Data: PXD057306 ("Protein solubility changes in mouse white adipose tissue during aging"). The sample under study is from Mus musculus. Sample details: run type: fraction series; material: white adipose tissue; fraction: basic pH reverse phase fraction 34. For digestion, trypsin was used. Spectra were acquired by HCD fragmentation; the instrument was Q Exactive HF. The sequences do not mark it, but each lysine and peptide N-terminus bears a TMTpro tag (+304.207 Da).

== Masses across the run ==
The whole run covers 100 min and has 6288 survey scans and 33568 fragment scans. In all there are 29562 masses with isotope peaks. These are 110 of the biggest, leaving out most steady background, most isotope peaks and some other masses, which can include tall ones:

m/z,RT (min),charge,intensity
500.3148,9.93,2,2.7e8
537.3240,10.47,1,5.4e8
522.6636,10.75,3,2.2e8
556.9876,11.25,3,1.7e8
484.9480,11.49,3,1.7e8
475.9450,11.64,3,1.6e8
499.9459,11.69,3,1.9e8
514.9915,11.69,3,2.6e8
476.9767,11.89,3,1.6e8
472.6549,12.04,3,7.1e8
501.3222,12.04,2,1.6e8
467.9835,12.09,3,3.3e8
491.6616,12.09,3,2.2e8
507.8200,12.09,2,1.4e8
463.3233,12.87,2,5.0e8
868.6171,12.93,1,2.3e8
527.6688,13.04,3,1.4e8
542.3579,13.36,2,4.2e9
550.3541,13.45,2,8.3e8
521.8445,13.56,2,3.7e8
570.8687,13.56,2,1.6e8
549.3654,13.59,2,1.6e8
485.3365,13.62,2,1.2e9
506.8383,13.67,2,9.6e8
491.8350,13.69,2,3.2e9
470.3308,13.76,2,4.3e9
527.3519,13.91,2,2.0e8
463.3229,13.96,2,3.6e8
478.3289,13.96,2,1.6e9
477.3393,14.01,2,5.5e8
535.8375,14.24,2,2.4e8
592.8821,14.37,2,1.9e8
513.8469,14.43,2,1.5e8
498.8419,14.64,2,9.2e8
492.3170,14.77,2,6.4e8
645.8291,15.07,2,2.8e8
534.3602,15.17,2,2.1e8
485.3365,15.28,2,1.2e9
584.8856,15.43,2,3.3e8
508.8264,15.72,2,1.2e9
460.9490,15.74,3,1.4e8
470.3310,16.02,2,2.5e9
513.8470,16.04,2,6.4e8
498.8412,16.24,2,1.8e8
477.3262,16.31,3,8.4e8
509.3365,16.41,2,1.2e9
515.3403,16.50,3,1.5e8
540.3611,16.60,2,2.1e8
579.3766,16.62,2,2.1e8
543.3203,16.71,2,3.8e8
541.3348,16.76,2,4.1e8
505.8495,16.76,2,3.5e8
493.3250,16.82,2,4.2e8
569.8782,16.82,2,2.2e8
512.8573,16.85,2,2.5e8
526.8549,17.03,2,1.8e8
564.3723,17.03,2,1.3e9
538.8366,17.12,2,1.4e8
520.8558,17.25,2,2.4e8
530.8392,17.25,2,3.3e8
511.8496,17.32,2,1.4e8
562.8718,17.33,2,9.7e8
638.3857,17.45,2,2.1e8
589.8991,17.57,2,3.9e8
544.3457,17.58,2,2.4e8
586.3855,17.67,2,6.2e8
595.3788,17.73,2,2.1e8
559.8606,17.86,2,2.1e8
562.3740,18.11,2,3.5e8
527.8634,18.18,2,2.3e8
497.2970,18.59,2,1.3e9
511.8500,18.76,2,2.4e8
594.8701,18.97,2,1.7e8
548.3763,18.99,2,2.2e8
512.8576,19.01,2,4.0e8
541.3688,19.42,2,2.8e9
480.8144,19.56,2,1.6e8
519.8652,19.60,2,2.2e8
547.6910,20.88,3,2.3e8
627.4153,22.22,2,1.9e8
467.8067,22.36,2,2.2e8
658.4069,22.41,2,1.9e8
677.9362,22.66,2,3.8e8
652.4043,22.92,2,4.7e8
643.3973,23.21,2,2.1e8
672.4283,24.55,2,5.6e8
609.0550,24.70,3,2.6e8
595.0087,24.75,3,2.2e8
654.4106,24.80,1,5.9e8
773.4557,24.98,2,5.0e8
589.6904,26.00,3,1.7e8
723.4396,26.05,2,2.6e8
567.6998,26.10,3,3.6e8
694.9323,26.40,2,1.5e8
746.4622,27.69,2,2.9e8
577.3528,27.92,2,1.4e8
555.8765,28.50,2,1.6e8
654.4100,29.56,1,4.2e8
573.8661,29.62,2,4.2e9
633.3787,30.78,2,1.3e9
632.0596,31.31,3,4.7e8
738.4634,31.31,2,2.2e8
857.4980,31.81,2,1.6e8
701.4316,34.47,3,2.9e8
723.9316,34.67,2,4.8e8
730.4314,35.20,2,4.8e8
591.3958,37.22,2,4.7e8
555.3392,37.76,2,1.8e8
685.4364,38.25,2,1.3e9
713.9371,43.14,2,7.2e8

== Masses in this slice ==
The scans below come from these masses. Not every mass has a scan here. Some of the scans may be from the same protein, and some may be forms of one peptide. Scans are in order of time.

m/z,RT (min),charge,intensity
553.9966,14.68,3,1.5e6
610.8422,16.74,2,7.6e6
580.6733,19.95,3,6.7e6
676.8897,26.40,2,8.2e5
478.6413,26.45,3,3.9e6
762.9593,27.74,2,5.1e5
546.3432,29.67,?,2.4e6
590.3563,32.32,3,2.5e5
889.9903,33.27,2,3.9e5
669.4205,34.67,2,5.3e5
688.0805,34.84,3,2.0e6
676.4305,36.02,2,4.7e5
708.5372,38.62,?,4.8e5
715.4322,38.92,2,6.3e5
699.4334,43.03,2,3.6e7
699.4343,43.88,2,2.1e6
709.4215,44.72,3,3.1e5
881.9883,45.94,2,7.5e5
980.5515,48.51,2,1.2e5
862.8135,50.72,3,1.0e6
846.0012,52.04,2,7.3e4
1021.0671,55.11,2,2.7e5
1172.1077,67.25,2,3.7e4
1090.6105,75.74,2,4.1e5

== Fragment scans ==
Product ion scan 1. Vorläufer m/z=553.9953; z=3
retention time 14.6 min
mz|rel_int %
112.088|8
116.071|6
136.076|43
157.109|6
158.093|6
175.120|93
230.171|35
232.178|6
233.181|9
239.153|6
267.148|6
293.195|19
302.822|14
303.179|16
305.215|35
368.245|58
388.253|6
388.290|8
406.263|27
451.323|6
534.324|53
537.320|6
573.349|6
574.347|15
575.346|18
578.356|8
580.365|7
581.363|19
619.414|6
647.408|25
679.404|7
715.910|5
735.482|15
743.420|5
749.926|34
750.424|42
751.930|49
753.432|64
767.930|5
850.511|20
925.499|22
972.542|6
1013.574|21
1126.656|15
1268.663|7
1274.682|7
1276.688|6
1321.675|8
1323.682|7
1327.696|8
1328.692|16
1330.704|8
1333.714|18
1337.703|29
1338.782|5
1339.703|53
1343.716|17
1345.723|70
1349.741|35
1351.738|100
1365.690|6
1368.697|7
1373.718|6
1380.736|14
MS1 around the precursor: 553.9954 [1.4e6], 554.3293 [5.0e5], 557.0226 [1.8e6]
Suggested sequence: TQLYDKQR
Est. probability: 99%
Runners-up: none found
Fragment annotation: y1 at 175.120 | y2 at 303.179 | y3 at 735.482 | y3(2+) at 368.245 | y4 at 850.511 | y5 at 1013.574 | y6 at 1126.656 | b1 at 406.263 | b2 at 534.324 | b3 at 647.408 | b5 at 925.499 | b6(2+) at 679.404 | y1-H2O at 157.109 | y1-NH3 at 158.093 | a3 at 619.414 | imm. R-NH3 at 112.088 | imm. Y at 136.076 | intact tag at 305.215

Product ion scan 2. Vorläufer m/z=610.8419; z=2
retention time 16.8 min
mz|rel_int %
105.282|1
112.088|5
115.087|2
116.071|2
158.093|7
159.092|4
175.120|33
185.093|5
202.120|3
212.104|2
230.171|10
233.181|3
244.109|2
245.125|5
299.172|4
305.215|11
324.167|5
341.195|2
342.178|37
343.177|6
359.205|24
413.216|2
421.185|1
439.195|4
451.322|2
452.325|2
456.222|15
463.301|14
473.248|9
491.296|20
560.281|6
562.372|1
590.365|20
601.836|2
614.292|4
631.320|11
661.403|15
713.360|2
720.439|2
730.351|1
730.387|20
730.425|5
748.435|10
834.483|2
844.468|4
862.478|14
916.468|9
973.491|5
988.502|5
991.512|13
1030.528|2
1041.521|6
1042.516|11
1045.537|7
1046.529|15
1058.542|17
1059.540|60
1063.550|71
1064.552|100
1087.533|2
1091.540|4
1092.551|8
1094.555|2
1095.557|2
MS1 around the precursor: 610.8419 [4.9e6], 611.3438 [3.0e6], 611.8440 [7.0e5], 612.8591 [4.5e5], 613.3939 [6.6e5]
Suggested sequence: WVASNPSR
Est. probability: 99%
Runners-up: none found
Fragment annotation: y1 at 175.120 | y3 at 359.205 | y4 at 473.248 | y5 at 560.281 | y6 at 631.320 | y7 at 730.387 | b1 at 491.296 | b2 at 590.365 | b3 at 661.403 | b4 at 748.435 | b5 at 862.478 | y1-NH3 at 158.093 | y2-NH3 at 245.125 | y3-H2O at 341.195 | y3-NH3 at 342.178 | y4-NH3 at 456.222 | y6-NH3 at 614.292 | y7-NH3 at 713.360 | b4-H2O at 730.425 | b5-H2O at 844.468 | a1 at 463.301 | a2 at 562.372 | a4 at 720.439 | a5 at 834.483 | precursor-H2O(2+) at 601.836 | int(PS) at 185.093 | int(NP) at 212.104 | imm. R-NH3 at 112.088 | imm. W at 159.092 | intact tag at 305.215

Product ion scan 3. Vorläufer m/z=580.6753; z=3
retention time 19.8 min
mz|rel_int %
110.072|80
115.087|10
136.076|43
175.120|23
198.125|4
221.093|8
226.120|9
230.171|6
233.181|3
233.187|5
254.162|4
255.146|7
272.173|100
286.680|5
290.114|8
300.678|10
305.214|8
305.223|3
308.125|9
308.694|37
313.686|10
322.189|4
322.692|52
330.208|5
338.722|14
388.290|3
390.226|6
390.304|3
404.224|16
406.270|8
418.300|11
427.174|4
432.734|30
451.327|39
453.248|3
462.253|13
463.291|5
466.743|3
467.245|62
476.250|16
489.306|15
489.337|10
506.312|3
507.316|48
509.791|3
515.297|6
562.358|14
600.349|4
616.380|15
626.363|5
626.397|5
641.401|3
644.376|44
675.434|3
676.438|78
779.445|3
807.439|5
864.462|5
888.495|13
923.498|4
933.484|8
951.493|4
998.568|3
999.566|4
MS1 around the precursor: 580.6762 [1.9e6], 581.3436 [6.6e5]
Suggested sequence: TTHYGSLPQK
Est. probability: 99%
Runners-up: none found
Fragment annotation: y1 at 451.327 | y3 at 676.438 | y3(2+) at 338.722 | b1 at 406.270 | b2 at 507.316 | b3 at 644.376 | b3(2+) at 322.692 | b4 at 807.439 | b4(2+) at 404.224 | b5 at 864.462 | b5(2+) at 432.734 | b6 at 951.493 | b6(2+) at 476.250 | y2-NH3 at 562.358 | y3-NH3(2+) at 330.208 | b2-H2O at 489.306 | b3-H2O at 626.363 | b3-H2O(2+) at 313.686 | b6-H2O at 933.484 | b6-H2O(2+) at 467.245 | a3 at 616.380 | a4 at 779.445 | a6 at 923.498 | int(PQ-CO) at 198.125 | int(YG) at 221.093 | int(PQ) at 226.120 | int(YGS-H2O) at 290.114 | int(YGS) at 308.125 | imm. H at 110.072 | imm. Y at 136.076

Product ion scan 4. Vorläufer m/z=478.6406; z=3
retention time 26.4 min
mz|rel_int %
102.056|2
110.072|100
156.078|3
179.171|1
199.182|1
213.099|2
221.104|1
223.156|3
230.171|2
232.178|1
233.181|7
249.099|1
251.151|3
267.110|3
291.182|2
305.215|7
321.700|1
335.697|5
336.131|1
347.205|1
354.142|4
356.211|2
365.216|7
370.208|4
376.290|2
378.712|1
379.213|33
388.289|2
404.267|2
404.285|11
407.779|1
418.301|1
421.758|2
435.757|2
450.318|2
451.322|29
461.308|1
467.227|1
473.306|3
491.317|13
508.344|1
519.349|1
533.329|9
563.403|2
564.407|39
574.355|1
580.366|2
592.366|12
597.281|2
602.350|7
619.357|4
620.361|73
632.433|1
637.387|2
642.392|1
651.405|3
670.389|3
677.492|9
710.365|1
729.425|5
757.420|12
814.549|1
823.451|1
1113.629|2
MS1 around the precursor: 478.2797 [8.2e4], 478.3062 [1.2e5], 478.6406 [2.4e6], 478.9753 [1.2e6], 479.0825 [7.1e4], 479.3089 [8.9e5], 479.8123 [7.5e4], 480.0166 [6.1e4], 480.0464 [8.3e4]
Suggested sequence: VSEHILK
Est. probability: 99%
Runners-up: none found
Fragment annotation: y1 at 451.322 | y2 at 564.407 | y3 at 677.492 | y4 at 814.549 | y4(2+) at 407.779 | b1 at 404.285 | b2 at 491.317 | b3 at 620.361 | b4 at 757.420 | b4(2+) at 379.213 | b5(2+) at 435.757 | b2-H2O at 473.306 | b3-H2O at 602.350 | b4-H2O(2+) at 370.208 | a1 at 376.290 | a3 at 592.366 | a4 at 729.425 | int(HI-CO) at 223.156 | int(EH-H2O) at 249.099 | int(HI) at 251.151 | int(EH) at 267.110 | int(SEH-H2O) at 336.131 | int(SEH) at 354.142 | int(SEHI) at 467.227 | imm. E at 102.056 | imm. H at 110.072 | intact tag at 305.215

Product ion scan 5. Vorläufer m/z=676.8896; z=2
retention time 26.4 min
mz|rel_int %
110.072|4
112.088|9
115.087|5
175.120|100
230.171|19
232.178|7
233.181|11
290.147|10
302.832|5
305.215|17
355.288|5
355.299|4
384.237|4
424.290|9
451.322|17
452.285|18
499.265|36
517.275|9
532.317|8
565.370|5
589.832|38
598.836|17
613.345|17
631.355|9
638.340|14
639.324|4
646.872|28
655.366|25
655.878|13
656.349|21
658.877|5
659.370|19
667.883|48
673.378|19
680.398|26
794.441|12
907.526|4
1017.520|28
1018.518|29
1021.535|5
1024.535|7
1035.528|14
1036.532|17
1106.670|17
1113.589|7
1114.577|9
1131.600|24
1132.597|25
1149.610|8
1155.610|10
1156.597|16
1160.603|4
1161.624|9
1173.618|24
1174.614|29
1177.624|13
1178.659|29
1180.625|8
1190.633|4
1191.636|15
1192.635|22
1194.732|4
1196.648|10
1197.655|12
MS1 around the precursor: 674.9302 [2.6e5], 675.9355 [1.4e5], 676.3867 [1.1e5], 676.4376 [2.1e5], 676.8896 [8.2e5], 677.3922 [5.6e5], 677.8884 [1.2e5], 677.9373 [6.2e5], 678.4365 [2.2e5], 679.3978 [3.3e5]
Suggested sequence: FIDNLRDR
Est. probability: 95%
Runners-up: none found
Fragment annotation: y1 at 175.120 | y2 at 290.147 | y5 at 673.378 | b1 at 452.285 | b2 at 565.370 | b3 at 680.398 | b4 at 794.441 | b5 at 907.526 | b6(2+) at 532.317 | b7 at 1178.659 | b7(2+) at 589.832 | y5-H2O at 655.366 | y5-NH3 at 656.349 | b7-NH3 at 1161.624 | a1 at 424.290 | precursor-H2O(2+) at 667.883 | int(NLR) at 384.237 | int(DNLR) at 499.265 | imm. R-NH3 at 112.088 | intact tag at 305.215

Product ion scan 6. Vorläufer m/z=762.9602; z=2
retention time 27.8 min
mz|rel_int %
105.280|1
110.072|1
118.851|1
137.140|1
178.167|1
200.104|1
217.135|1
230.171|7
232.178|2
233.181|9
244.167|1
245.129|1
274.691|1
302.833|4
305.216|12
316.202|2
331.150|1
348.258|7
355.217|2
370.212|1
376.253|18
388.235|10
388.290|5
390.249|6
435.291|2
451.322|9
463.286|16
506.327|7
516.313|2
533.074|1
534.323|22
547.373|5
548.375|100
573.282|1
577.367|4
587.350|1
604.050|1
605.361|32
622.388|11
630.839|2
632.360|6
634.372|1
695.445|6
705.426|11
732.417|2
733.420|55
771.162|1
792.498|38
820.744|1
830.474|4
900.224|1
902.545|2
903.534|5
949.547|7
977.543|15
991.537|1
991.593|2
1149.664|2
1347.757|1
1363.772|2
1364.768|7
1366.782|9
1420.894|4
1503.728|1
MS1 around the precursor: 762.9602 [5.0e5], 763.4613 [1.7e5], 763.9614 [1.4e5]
Suggested sequence: ASAAQPFPK
Est. probability: 99%
Runners-up: none found
Fragment annotation: y1 at 451.322 | y2 at 548.375 | y3 at 695.445 | y4 at 792.498 | y6 at 991.593 | y8 at 1149.664 | b1 at 376.253 | b2 at 463.286 | b3 at 534.323 | b4 at 605.361 | b5 at 733.420 | b6 at 830.474 | b7 at 977.543 | y4-NH3(2+) at 388.235 | y5-NH3 at 903.534 | b3-H2O at 516.313 | b4-H2O at 587.350 | a1 at 348.258 | a2 at 435.291 | a3 at 506.327 | a4 at 577.367 | a5 at 705.426 | a7 at 949.547 | int(AQ) at 200.104 | int(PF-CO) at 217.135 | int(PF) at 245.129 | intact tag at 305.216

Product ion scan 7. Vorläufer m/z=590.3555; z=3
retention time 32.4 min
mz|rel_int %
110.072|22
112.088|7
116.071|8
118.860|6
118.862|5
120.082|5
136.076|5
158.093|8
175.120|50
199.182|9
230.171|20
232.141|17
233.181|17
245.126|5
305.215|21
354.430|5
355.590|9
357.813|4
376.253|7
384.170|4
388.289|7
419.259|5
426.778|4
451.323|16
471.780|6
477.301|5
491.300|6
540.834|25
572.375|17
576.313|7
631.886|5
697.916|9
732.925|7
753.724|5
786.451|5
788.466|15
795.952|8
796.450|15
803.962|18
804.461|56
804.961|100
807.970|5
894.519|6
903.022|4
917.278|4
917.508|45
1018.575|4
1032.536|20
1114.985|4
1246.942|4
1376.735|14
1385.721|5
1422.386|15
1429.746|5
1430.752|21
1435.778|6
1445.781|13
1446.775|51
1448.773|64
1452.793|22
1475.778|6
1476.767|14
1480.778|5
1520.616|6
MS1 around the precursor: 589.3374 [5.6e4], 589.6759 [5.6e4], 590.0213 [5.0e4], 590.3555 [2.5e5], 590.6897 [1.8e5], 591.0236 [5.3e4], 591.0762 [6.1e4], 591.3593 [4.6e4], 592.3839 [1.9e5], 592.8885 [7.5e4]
Suggested sequence: KDEVISNLSR
Est. probability: 99%
Runners-up: none found
Fragment annotation: y1 at 175.120 | y5 at 576.313 | y7 at 788.466 | y8 at 917.508 | y9 at 1032.536 | b2(2+) at 426.778 | b3(2+) at 491.300 | b4(2+) at 540.834 | b7(2+) at 697.916 | y1-NH3 at 158.093 | y2-NH3 at 245.126 | b6-H2O(2+) at 631.886 | imm. R-NH3 at 112.088 | intact tag at 305.215

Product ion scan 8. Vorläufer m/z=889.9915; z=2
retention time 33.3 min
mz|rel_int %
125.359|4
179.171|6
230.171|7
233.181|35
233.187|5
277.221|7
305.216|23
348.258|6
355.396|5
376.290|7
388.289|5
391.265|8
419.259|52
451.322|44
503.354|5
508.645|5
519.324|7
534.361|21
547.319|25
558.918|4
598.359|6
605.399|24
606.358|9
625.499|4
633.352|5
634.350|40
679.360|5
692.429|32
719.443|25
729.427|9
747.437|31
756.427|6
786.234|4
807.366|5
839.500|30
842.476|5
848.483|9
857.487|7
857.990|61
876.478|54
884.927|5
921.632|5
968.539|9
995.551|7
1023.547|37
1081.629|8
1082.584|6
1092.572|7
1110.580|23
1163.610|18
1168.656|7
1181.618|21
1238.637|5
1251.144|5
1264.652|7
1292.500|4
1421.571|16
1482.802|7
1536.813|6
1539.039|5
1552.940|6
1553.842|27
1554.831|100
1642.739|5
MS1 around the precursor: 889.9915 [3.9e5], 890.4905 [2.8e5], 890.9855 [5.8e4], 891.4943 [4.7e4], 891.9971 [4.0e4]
Suggested sequence: NQSLEFSAM(ox)K
Est. probability: 99%
Runners-up: none found
Fragment annotation: y1 at 451.322 | y2 at 598.359 | y4 at 756.427 | b1 at 419.259 | b2 at 547.319 | b3 at 634.350 | b4 at 747.437 | b5 at 876.478 | b6 at 1023.547 | b7 at 1110.580 | b8 at 1181.618 | y2-CH4SO at 534.361 | y3-CH4SO at 605.399 | y4-CH4SO at 692.429 | y5-CH4SO at 839.500 | y6-CH4SO at 968.539 | y7-CH4SO at 1081.629 | y8-CH4SO at 1168.656 | b4-H2O at 729.427 | b7-H2O at 1092.572 | b8-H2O at 1163.610 | b9-CH4SO at 1264.652 | a1 at 391.265 | a2 at 519.324 | a3 at 606.358 | a4 at 719.443 | a5 at 848.483 | a6 at 995.551 | a7 at 1082.584 | precursor-CH4SO(2+) at 857.990 | intact tag at 305.216

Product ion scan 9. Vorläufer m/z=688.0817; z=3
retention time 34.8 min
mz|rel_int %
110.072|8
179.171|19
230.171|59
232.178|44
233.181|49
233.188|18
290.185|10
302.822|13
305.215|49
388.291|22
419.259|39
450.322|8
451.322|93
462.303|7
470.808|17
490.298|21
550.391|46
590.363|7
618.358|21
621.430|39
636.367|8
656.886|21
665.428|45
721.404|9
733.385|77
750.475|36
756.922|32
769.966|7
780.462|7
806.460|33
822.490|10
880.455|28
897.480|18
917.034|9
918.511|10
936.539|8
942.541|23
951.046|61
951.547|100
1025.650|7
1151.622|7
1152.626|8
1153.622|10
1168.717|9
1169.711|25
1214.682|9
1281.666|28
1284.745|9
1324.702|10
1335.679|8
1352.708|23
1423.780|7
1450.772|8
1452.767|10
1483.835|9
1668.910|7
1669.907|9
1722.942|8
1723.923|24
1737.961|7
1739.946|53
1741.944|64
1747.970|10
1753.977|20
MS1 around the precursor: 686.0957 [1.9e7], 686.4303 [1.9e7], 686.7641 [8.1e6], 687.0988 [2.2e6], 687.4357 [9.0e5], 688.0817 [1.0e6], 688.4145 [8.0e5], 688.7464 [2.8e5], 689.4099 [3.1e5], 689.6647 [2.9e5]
Suggested sequence: NAQDFKEAVK
Est. probability: 99%
Runners-up: none found
Fragment annotation: y1 at 451.322 | y2 at 550.391 | y3 at 621.430 | y4 at 750.475 | y6(2+) at 665.428 | y9(2+) at 822.490 | b1 at 419.259 | b2 at 490.298 | b3 at 618.358 | b4 at 733.385 | b5 at 880.455 | b6(2+) at 656.886 | b7(2+) at 721.404 | b8(2+) at 756.922 | b9(2+) at 806.460 | a2 at 462.303 | a3 at 590.363 | int(FKEA) at 780.462 | intact tag at 305.215

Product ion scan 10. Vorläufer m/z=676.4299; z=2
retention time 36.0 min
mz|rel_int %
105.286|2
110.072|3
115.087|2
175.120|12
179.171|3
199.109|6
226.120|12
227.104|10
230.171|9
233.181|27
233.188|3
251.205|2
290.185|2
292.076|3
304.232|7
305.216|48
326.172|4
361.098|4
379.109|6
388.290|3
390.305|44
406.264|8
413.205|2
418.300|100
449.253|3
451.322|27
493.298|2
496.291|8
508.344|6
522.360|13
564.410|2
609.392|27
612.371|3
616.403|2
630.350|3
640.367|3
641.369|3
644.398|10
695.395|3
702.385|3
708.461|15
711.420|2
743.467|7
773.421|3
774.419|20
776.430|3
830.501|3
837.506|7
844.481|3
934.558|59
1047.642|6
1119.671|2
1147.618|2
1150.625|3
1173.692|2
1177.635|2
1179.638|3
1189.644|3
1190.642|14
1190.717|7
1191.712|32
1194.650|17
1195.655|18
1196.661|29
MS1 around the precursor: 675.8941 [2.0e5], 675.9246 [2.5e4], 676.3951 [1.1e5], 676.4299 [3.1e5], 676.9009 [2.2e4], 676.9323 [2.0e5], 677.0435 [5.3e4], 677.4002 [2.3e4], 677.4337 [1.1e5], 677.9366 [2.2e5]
Suggested sequence: LPEVSAK
Est. probability: 99%
Runners-up: none found
Fragment annotation: y1 at 451.322 | y2 at 522.360 | y3 at 609.392 | y4 at 708.461 | y5 at 837.506 | y6 at 934.558 | b1 at 418.300 | b3 at 644.398 | b4 at 743.467 | b5 at 830.501 | a1 at 390.305 | a3 at 616.403 | int(PE-CO) at 199.109 | int(PE) at 227.104 | int(PEV) at 326.172 | int(PEVS) at 413.205 | intact tag at 305.216

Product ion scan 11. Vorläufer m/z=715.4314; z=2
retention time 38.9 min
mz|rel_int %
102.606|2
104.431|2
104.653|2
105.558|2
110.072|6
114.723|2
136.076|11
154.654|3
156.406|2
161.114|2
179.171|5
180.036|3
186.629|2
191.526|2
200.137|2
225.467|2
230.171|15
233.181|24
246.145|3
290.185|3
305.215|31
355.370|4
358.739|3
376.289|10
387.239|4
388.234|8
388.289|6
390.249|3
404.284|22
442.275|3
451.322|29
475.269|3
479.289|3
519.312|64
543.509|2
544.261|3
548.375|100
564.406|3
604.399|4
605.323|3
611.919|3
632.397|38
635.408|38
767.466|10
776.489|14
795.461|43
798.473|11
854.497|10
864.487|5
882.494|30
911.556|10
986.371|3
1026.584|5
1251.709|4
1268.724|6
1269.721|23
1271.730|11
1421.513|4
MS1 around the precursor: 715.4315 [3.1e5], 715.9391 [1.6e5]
Suggested sequence: VDLYSPK
Est. probability: 90%
Runners-up: none found
Fragment annotation: y1 at 451.322 | y2 at 548.375 | y3 at 635.408 | y4 at 798.473 | y5 at 911.556 | y6 at 1026.584 | b1 at 404.284 | b2 at 519.312 | b3 at 632.397 | b4 at 795.461 | b5 at 882.494 | b5-H2O at 864.487 | a1 at 376.289 | a3 at 604.399 | a4 at 767.466 | a5 at 854.497 | imm. Y at 136.076 | intact tag at 305.215

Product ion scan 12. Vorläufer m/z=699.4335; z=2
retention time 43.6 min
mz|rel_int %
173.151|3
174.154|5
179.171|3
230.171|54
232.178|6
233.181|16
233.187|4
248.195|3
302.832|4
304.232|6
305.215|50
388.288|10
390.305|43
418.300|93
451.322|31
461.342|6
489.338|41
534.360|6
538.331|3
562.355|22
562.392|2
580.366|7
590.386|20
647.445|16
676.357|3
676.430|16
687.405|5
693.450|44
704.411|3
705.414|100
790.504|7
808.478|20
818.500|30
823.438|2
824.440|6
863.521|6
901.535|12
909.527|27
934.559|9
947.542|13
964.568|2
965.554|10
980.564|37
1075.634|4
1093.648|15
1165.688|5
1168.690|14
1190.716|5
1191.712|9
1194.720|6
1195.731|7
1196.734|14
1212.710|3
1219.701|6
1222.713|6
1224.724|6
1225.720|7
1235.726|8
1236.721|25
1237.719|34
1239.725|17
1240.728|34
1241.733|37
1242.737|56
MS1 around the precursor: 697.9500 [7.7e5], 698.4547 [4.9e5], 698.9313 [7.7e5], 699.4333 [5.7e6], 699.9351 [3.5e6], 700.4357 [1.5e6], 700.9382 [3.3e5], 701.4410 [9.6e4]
Suggested sequence: LATDLEK
Est. probability: 75%
Runners-up: none found
Fragment annotation: y1 at 451.322 | y2 at 580.366 | y3 at 693.450 | y4 at 808.478 | y5 at 909.527 | y6 at 980.564 | b1 at 418.300 | b2 at 489.338 | b3 at 590.386 | b4 at 705.414 | b5 at 818.500 | b6 at 947.542 | y2-H2O at 562.355 | y3-NH3 at 676.430 | b4-H2O at 687.405 | a1 at 390.305 | a2 at 461.342 | a3 at 562.392 | a5 at 790.504 | intact tag at 305.215

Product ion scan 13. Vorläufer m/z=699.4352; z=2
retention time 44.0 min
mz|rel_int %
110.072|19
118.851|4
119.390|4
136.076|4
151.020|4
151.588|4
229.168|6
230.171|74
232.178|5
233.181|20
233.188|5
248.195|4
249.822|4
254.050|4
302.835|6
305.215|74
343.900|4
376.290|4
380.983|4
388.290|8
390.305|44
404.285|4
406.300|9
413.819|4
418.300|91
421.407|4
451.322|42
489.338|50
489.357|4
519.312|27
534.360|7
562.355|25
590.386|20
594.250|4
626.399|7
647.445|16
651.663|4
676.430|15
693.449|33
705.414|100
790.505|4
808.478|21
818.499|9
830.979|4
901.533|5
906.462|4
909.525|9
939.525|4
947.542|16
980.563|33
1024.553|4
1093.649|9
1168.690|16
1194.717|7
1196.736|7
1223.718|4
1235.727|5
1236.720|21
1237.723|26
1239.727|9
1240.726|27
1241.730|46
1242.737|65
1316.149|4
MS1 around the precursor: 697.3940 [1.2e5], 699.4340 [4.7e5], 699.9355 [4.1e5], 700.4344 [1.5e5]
Suggested sequence: LATDLEK
Est. probability: 70%
Runners-up: LADTLEK [5%]
Fragment annotation (top candidate): y1 at 451.322 | y3 at 693.449 | y4 at 808.478 | y5 at 909.525 | y6 at 980.563 | b1 at 418.300 | b2 at 489.338 | b3 at 590.386 | b4 at 705.414 | b5 at 818.499 | b6 at 947.542 | y2-H2O at 562.355 | y3-NH3 at 676.430 | a1 at 390.305 | a5 at 790.505 | intact tag at 305.215

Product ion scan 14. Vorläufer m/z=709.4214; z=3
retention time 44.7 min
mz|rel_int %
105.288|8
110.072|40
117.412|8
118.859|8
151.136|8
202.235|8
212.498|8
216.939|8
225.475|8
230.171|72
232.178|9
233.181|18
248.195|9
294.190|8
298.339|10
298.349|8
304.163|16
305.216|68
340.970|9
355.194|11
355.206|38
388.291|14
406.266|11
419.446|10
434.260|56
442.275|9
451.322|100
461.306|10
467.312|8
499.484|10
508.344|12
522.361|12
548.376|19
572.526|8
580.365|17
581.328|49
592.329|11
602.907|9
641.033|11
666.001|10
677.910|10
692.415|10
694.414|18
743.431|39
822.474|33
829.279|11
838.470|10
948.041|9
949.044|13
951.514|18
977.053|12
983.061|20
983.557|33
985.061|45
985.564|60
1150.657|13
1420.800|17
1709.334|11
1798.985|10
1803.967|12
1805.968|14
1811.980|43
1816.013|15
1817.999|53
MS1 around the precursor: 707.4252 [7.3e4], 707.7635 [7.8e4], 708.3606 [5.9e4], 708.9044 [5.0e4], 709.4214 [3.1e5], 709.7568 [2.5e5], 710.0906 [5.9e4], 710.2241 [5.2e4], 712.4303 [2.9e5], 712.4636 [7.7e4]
Suggested sequence: EFLQEKYEK
Est. probability: 99%
Runners-up: none found
Fragment annotation: y1 at 451.322 | y2 at 580.365 | y3 at 743.431 | b1 at 434.260 | b2 at 581.328 | b3 at 694.414 | b4 at 822.474 | b5 at 951.514 | b6(2+) at 692.415 | b8(2+) at 838.470 | a1 at 406.266 | intact tag at 305.216

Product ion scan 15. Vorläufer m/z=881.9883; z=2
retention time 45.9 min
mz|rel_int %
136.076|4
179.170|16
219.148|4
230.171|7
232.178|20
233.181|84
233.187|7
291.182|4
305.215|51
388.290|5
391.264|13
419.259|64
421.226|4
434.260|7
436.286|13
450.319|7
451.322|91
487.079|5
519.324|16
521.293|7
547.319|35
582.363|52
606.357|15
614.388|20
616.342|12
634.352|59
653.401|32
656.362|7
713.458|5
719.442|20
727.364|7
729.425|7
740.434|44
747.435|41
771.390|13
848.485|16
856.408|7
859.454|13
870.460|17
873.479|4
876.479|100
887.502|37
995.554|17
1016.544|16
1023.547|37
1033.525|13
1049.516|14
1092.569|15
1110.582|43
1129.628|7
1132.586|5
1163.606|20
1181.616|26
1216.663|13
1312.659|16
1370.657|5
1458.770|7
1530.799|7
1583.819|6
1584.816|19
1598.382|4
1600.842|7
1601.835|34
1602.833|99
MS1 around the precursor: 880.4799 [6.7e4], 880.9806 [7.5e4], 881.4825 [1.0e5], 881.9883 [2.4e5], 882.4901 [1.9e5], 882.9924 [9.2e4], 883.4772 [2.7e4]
Relative to scan 8, the neutral mass is about 16.01 Da lighter. Shared peaks include scan 8's b2, b3, b4, b5, b6, b7, b8 and y1. Moved by the same mass: scan 8's y2 to 582.363, y4 to 740.434.
Suggested sequence: NQSLEFSAMK
Est. probability: 99%
Runners-up: none found
Fragment annotation: y1 at 451.322 | y2 at 582.363 | y3 at 653.401 | y4 at 740.434 | y5 at 887.502 | y6 at 1016.544 | y7 at 1129.628 | y8 at 1216.663 | b1 at 419.259 | b2 at 547.319 | b3 at 634.352 | b4 at 747.435 | b5 at 876.479 | b6 at 1023.547 | b7 at 1110.582 | b8 at 1181.616 | b9 at 1312.659 | b3-H2O at 616.342 | b4-H2O at 729.425 | b5-NH3 at 859.454 | b7-H2O at 1092.569 | b8-H2O at 1163.606 | a1 at 391.264 | a2 at 519.324 | a3 at 606.357 | a4 at 719.442 | a5 at 848.485 | a6 at 995.554 | precursor-NH3(2+) at 873.479 | intact tag at 305.215

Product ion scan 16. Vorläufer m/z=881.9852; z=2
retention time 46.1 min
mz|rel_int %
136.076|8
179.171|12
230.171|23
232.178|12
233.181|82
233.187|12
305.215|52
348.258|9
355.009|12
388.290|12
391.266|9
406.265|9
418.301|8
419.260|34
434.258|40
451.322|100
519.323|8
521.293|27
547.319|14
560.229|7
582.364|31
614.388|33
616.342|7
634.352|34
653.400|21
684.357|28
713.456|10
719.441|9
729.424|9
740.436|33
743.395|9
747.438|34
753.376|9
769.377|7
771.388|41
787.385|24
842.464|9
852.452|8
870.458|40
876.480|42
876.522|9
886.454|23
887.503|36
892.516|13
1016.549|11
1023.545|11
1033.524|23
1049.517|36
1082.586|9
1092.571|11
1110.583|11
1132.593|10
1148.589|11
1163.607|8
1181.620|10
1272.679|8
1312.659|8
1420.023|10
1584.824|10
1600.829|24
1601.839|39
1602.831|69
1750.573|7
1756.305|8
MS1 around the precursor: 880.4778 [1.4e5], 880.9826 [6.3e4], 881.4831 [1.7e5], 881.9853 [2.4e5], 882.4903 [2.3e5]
Same precursor as scan 15 and at about the same time. The peaks in common include scan 15's b8, b9, y1, y2, y3, y4, y5 and y6.
Suggested sequence: NQSLEFSAMK
Est. probability: 90%
Runners-up: none found
Fragment annotation: y1 at 451.322 | y2 at 582.364 | y3 at 653.400 | y4 at 740.436 | y5 at 887.503 | y6 at 1016.549 | b1 at 419.260 | b2 at 547.319 | b3 at 634.352 | b4 at 747.438 | b5 at 876.480 | b6 at 1023.545 | b7 at 1110.583 | b8 at 1181.620 | b9 at 1312.659 | b3-H2O at 616.342 | b4-H2O at 729.424 | b7-H2O at 1092.571 | b8-H2O at 1163.607 | a1 at 391.266 | a2 at 519.323 | a4 at 719.441 | a7 at 1082.586 | intact tag at 305.215

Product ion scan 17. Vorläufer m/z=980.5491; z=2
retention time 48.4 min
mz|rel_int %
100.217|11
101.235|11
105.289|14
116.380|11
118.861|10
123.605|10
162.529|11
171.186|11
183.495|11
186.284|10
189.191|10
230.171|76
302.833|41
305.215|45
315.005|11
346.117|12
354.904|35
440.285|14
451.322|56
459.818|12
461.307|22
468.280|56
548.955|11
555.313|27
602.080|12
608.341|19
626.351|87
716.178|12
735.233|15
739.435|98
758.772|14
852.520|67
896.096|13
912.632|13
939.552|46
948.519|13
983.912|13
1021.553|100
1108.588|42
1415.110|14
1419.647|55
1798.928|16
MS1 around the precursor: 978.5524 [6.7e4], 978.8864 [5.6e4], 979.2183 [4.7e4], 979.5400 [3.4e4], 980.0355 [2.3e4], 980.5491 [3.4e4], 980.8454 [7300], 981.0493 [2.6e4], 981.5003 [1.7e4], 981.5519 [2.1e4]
Suggested sequence: YSALLSPSEQEK
Est. probability: 90%
Runners-up: none found
Fragment annotation: y1 at 451.322 | y6 at 1021.553 | y7 at 1108.588 | b1 at 468.280 | b2 at 555.313 | b3 at 626.351 | b4 at 739.435 | b5 at 852.520 | b6 at 939.552 | b3-H2O at 608.341 | a1 at 440.285 | intact tag at 305.215

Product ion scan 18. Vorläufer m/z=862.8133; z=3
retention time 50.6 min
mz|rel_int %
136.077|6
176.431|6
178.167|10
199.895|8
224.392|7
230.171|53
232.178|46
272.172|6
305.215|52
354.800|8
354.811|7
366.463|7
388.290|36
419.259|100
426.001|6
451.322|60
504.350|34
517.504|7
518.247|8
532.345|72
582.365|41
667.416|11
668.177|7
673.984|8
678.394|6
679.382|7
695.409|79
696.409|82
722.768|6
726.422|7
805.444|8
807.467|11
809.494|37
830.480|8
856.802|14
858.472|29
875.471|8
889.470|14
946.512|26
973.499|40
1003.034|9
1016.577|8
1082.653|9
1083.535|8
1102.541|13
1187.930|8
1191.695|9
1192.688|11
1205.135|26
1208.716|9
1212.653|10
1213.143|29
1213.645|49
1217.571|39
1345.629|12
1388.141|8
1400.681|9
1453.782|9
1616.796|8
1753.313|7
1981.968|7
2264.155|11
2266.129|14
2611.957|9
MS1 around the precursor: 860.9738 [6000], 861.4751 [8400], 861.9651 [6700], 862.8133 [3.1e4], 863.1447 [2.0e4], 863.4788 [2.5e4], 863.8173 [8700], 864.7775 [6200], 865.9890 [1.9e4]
Suggested sequence: NLYYDEDQKLNMK
Est. probability: 99%
Runners-up: none found
Fragment annotation: y1 at 451.322 | y2 at 582.365 | y3 at 696.409 | y4 at 809.494 | y8(2+) at 807.467 | y10(2+) at 946.512 | b1 at 419.259 | b2 at 532.345 | b3 at 695.409 | b4 at 858.472 | b5 at 973.499 | b6 at 1102.541 | b7 at 1217.571 | b8 at 1345.629 | b9(2+) at 889.470 | b11(2+) at 1003.034 | y3-H2O at 678.394 | y3-NH3 at 679.382 | a2 at 504.350 | a3 at 667.416 | a4 at 830.480 | precursor-H2O(3+) at 856.802 | int(EDQK) at 805.444 | imm. Y at 136.077 | intact tag at 305.215

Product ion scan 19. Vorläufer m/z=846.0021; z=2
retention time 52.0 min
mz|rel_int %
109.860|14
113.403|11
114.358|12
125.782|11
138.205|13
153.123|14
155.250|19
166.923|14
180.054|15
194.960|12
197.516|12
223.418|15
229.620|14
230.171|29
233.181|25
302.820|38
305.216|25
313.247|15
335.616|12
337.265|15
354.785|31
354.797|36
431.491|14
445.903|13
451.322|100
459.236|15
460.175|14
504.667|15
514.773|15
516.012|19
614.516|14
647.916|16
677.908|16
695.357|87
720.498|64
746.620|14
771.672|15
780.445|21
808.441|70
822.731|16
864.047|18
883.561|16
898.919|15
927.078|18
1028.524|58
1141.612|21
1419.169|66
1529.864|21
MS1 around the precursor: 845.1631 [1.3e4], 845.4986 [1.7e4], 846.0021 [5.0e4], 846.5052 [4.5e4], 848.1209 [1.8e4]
Suggested sequence: SSSEIYGLVK
Est. probability: 99%
Runners-up: none found
Fragment annotation: y1 at 451.322 | y4 at 720.498 | y5 at 883.561 | b4 at 695.357 | b5 at 808.441 | b7 at 1028.524 | b8 at 1141.612 | a5 at 780.445 | intact tag at 305.216

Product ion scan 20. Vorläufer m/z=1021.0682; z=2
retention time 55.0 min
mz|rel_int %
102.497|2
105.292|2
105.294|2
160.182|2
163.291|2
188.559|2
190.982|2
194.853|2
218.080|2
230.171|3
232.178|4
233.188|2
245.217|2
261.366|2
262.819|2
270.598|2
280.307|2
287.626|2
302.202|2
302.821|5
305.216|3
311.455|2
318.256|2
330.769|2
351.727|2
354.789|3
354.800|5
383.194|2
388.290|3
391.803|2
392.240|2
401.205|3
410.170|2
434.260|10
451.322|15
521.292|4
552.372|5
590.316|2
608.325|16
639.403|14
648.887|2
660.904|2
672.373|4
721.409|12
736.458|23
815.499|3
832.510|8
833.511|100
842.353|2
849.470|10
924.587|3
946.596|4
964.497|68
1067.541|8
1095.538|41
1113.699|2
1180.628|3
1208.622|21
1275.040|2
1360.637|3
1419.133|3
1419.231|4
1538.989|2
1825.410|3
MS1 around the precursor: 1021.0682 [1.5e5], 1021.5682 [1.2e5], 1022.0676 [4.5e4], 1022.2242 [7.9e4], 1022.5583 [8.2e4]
Suggested sequence: ESSLQDMLPPSTK
Est. probability: 99%
Runners-up: none found
Fragment annotation: y1 at 451.322 | y2 at 552.372 | y3 at 639.403 | y4 at 736.458 | y5 at 833.511 | y6 at 946.596 | b1 at 434.260 | b2 at 521.292 | b3 at 608.325 | b4 at 721.409 | b5 at 849.470 | b6 at 964.497 | b7 at 1095.538 | b8 at 1208.622 | y5-H2O at 815.499 | b3-H2O at 590.316 | a7 at 1067.541 | a8 at 1180.628 | int(PPST) at 383.194 | intact tag at 305.216

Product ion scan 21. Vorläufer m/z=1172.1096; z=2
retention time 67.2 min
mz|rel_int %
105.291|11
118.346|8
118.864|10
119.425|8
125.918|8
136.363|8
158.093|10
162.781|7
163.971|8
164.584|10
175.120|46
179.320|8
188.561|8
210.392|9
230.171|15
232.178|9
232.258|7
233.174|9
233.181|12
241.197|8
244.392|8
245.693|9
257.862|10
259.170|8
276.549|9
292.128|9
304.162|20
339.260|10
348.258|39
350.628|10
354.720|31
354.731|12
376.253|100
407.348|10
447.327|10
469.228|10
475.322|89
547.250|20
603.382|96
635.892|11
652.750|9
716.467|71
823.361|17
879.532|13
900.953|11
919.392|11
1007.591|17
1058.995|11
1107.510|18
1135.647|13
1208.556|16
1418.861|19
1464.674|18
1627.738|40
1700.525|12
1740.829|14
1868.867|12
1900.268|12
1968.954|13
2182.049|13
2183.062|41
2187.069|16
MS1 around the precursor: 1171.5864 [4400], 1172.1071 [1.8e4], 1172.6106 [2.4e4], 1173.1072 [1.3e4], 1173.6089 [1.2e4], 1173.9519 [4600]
Suggested sequence: AVQLYQQTANVFENEER
Est. probability: 99%
Runners-up: none found
Fragment annotation: y1 at 175.120 | y2 at 304.162 | y4 at 547.250 | y6 at 823.361 | y9 at 1107.510 | y10 at 1208.556 | y12 at 1464.674 | y13 at 1627.738 | y14 at 1740.829 | y15 at 1868.867 | b1 at 376.253 | b2 at 475.322 | b3 at 603.382 | b4 at 716.467 | b5 at 879.532 | b6 at 1007.591 | b7 at 1135.647 | y1-NH3 at 158.093 | a1 at 348.258 | a2 at 447.327 | int(YQ) at 292.128

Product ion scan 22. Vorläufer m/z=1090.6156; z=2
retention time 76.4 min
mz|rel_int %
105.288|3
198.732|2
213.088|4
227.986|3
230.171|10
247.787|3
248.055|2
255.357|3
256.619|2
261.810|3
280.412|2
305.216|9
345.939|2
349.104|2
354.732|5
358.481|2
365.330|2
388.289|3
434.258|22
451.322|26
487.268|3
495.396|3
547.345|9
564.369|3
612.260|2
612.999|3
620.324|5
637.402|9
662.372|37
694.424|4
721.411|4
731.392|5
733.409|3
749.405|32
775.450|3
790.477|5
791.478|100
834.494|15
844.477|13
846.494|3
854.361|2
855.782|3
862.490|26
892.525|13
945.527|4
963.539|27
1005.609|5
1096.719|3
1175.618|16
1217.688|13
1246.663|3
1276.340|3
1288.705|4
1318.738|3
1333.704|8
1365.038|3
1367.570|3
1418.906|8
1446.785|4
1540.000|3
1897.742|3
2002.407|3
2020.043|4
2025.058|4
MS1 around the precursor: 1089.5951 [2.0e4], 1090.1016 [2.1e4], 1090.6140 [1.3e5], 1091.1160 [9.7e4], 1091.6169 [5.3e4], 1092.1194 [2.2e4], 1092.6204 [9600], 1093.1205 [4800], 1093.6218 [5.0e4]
Suggested sequence: ELDSITPDITPGWK
Est. probability: 99%
Runners-up: none found
Fragment annotation: y1 at 451.322 | y2 at 637.402 | y3 at 694.424 | y4 at 791.478 | y5 at 892.525 | y6 at 1005.609 | y8 at 1217.688 | y9 at 1318.738 | b1 at 434.258 | b2 at 547.345 | b3 at 662.372 | b4 at 749.405 | b5 at 862.490 | b6 at 963.539 | b8 at 1175.618 | b9 at 1288.705 | b4-H2O at 731.392 | b5-H2O at 844.477 | b6-H2O at 945.527 | a4 at 721.411 | a5 at 834.494 | int(PD) at 213.088 | intact tag at 305.216

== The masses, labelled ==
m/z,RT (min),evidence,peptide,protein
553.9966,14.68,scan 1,TQLYDKQR,Tmed9
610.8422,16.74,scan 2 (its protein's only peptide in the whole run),WVASNPSR,Cfh (rests on one peptide)
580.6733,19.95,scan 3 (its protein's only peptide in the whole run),TTHYGSLPQK,Mbp (rests on one peptide)
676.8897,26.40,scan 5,FIDNLRDR,Col6a1
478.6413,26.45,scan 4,VSEHILK,Akap4
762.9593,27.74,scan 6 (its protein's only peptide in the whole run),ASAAQPFPK,Dcdc2b (rests on one peptide)
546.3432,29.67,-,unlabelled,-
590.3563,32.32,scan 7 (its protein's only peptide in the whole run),KDEVISNLSR,Poc5 (rests on one peptide)
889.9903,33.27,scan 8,NQSLEFSAM(ox)K,Akap4
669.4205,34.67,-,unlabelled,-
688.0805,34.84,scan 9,NAQDFKEAVK,Col6a1
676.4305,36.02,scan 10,LPEVSAK,Akap4
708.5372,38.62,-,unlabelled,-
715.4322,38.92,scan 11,VDLYSPK,Akap4
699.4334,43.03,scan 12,LATDLEK (uncertain),-
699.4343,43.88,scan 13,LATDLEK (uncertain),-
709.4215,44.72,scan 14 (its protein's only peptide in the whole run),EFLQEKYEK,Agfg1 (or a close relative) (rests on one peptide)
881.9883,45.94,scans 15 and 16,NQSLEFSAMK,Akap4
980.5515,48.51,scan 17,YSALLSPSEQEK,Acap2
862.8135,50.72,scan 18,NLYYDEDQKLNMK,Ca4
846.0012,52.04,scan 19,SSSEIYGLVK,a variant or close relative of Gk
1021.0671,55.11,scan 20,ESSLQDMLPPSTK,Ca4
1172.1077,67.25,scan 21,AVQLYQQTANVFENEER,Napg
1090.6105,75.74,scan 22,ELDSITPDITPGWK,Immt

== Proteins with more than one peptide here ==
- Scans 4, 8, 10, 11, 15 and 16: 4 peptides of A-kinase anchor protein 4 (Akap4, Q60662). These scans cover residues 26-32, 461-470, 496-502 and 799-805 of its 849 residues.
- Scans 5 and 9: 2 peptides of Collagen alpha-1(VI) chain (Col6a1, Q04857). These scans cover residues 68-75 and 682-691 of its 1025 residues.
- Scans 18 and 20: 2 peptides of Carbonic anhydrase 4 (Ca4, Q64444). These scans cover residues 194-206 and 248-260 of its 305 residues.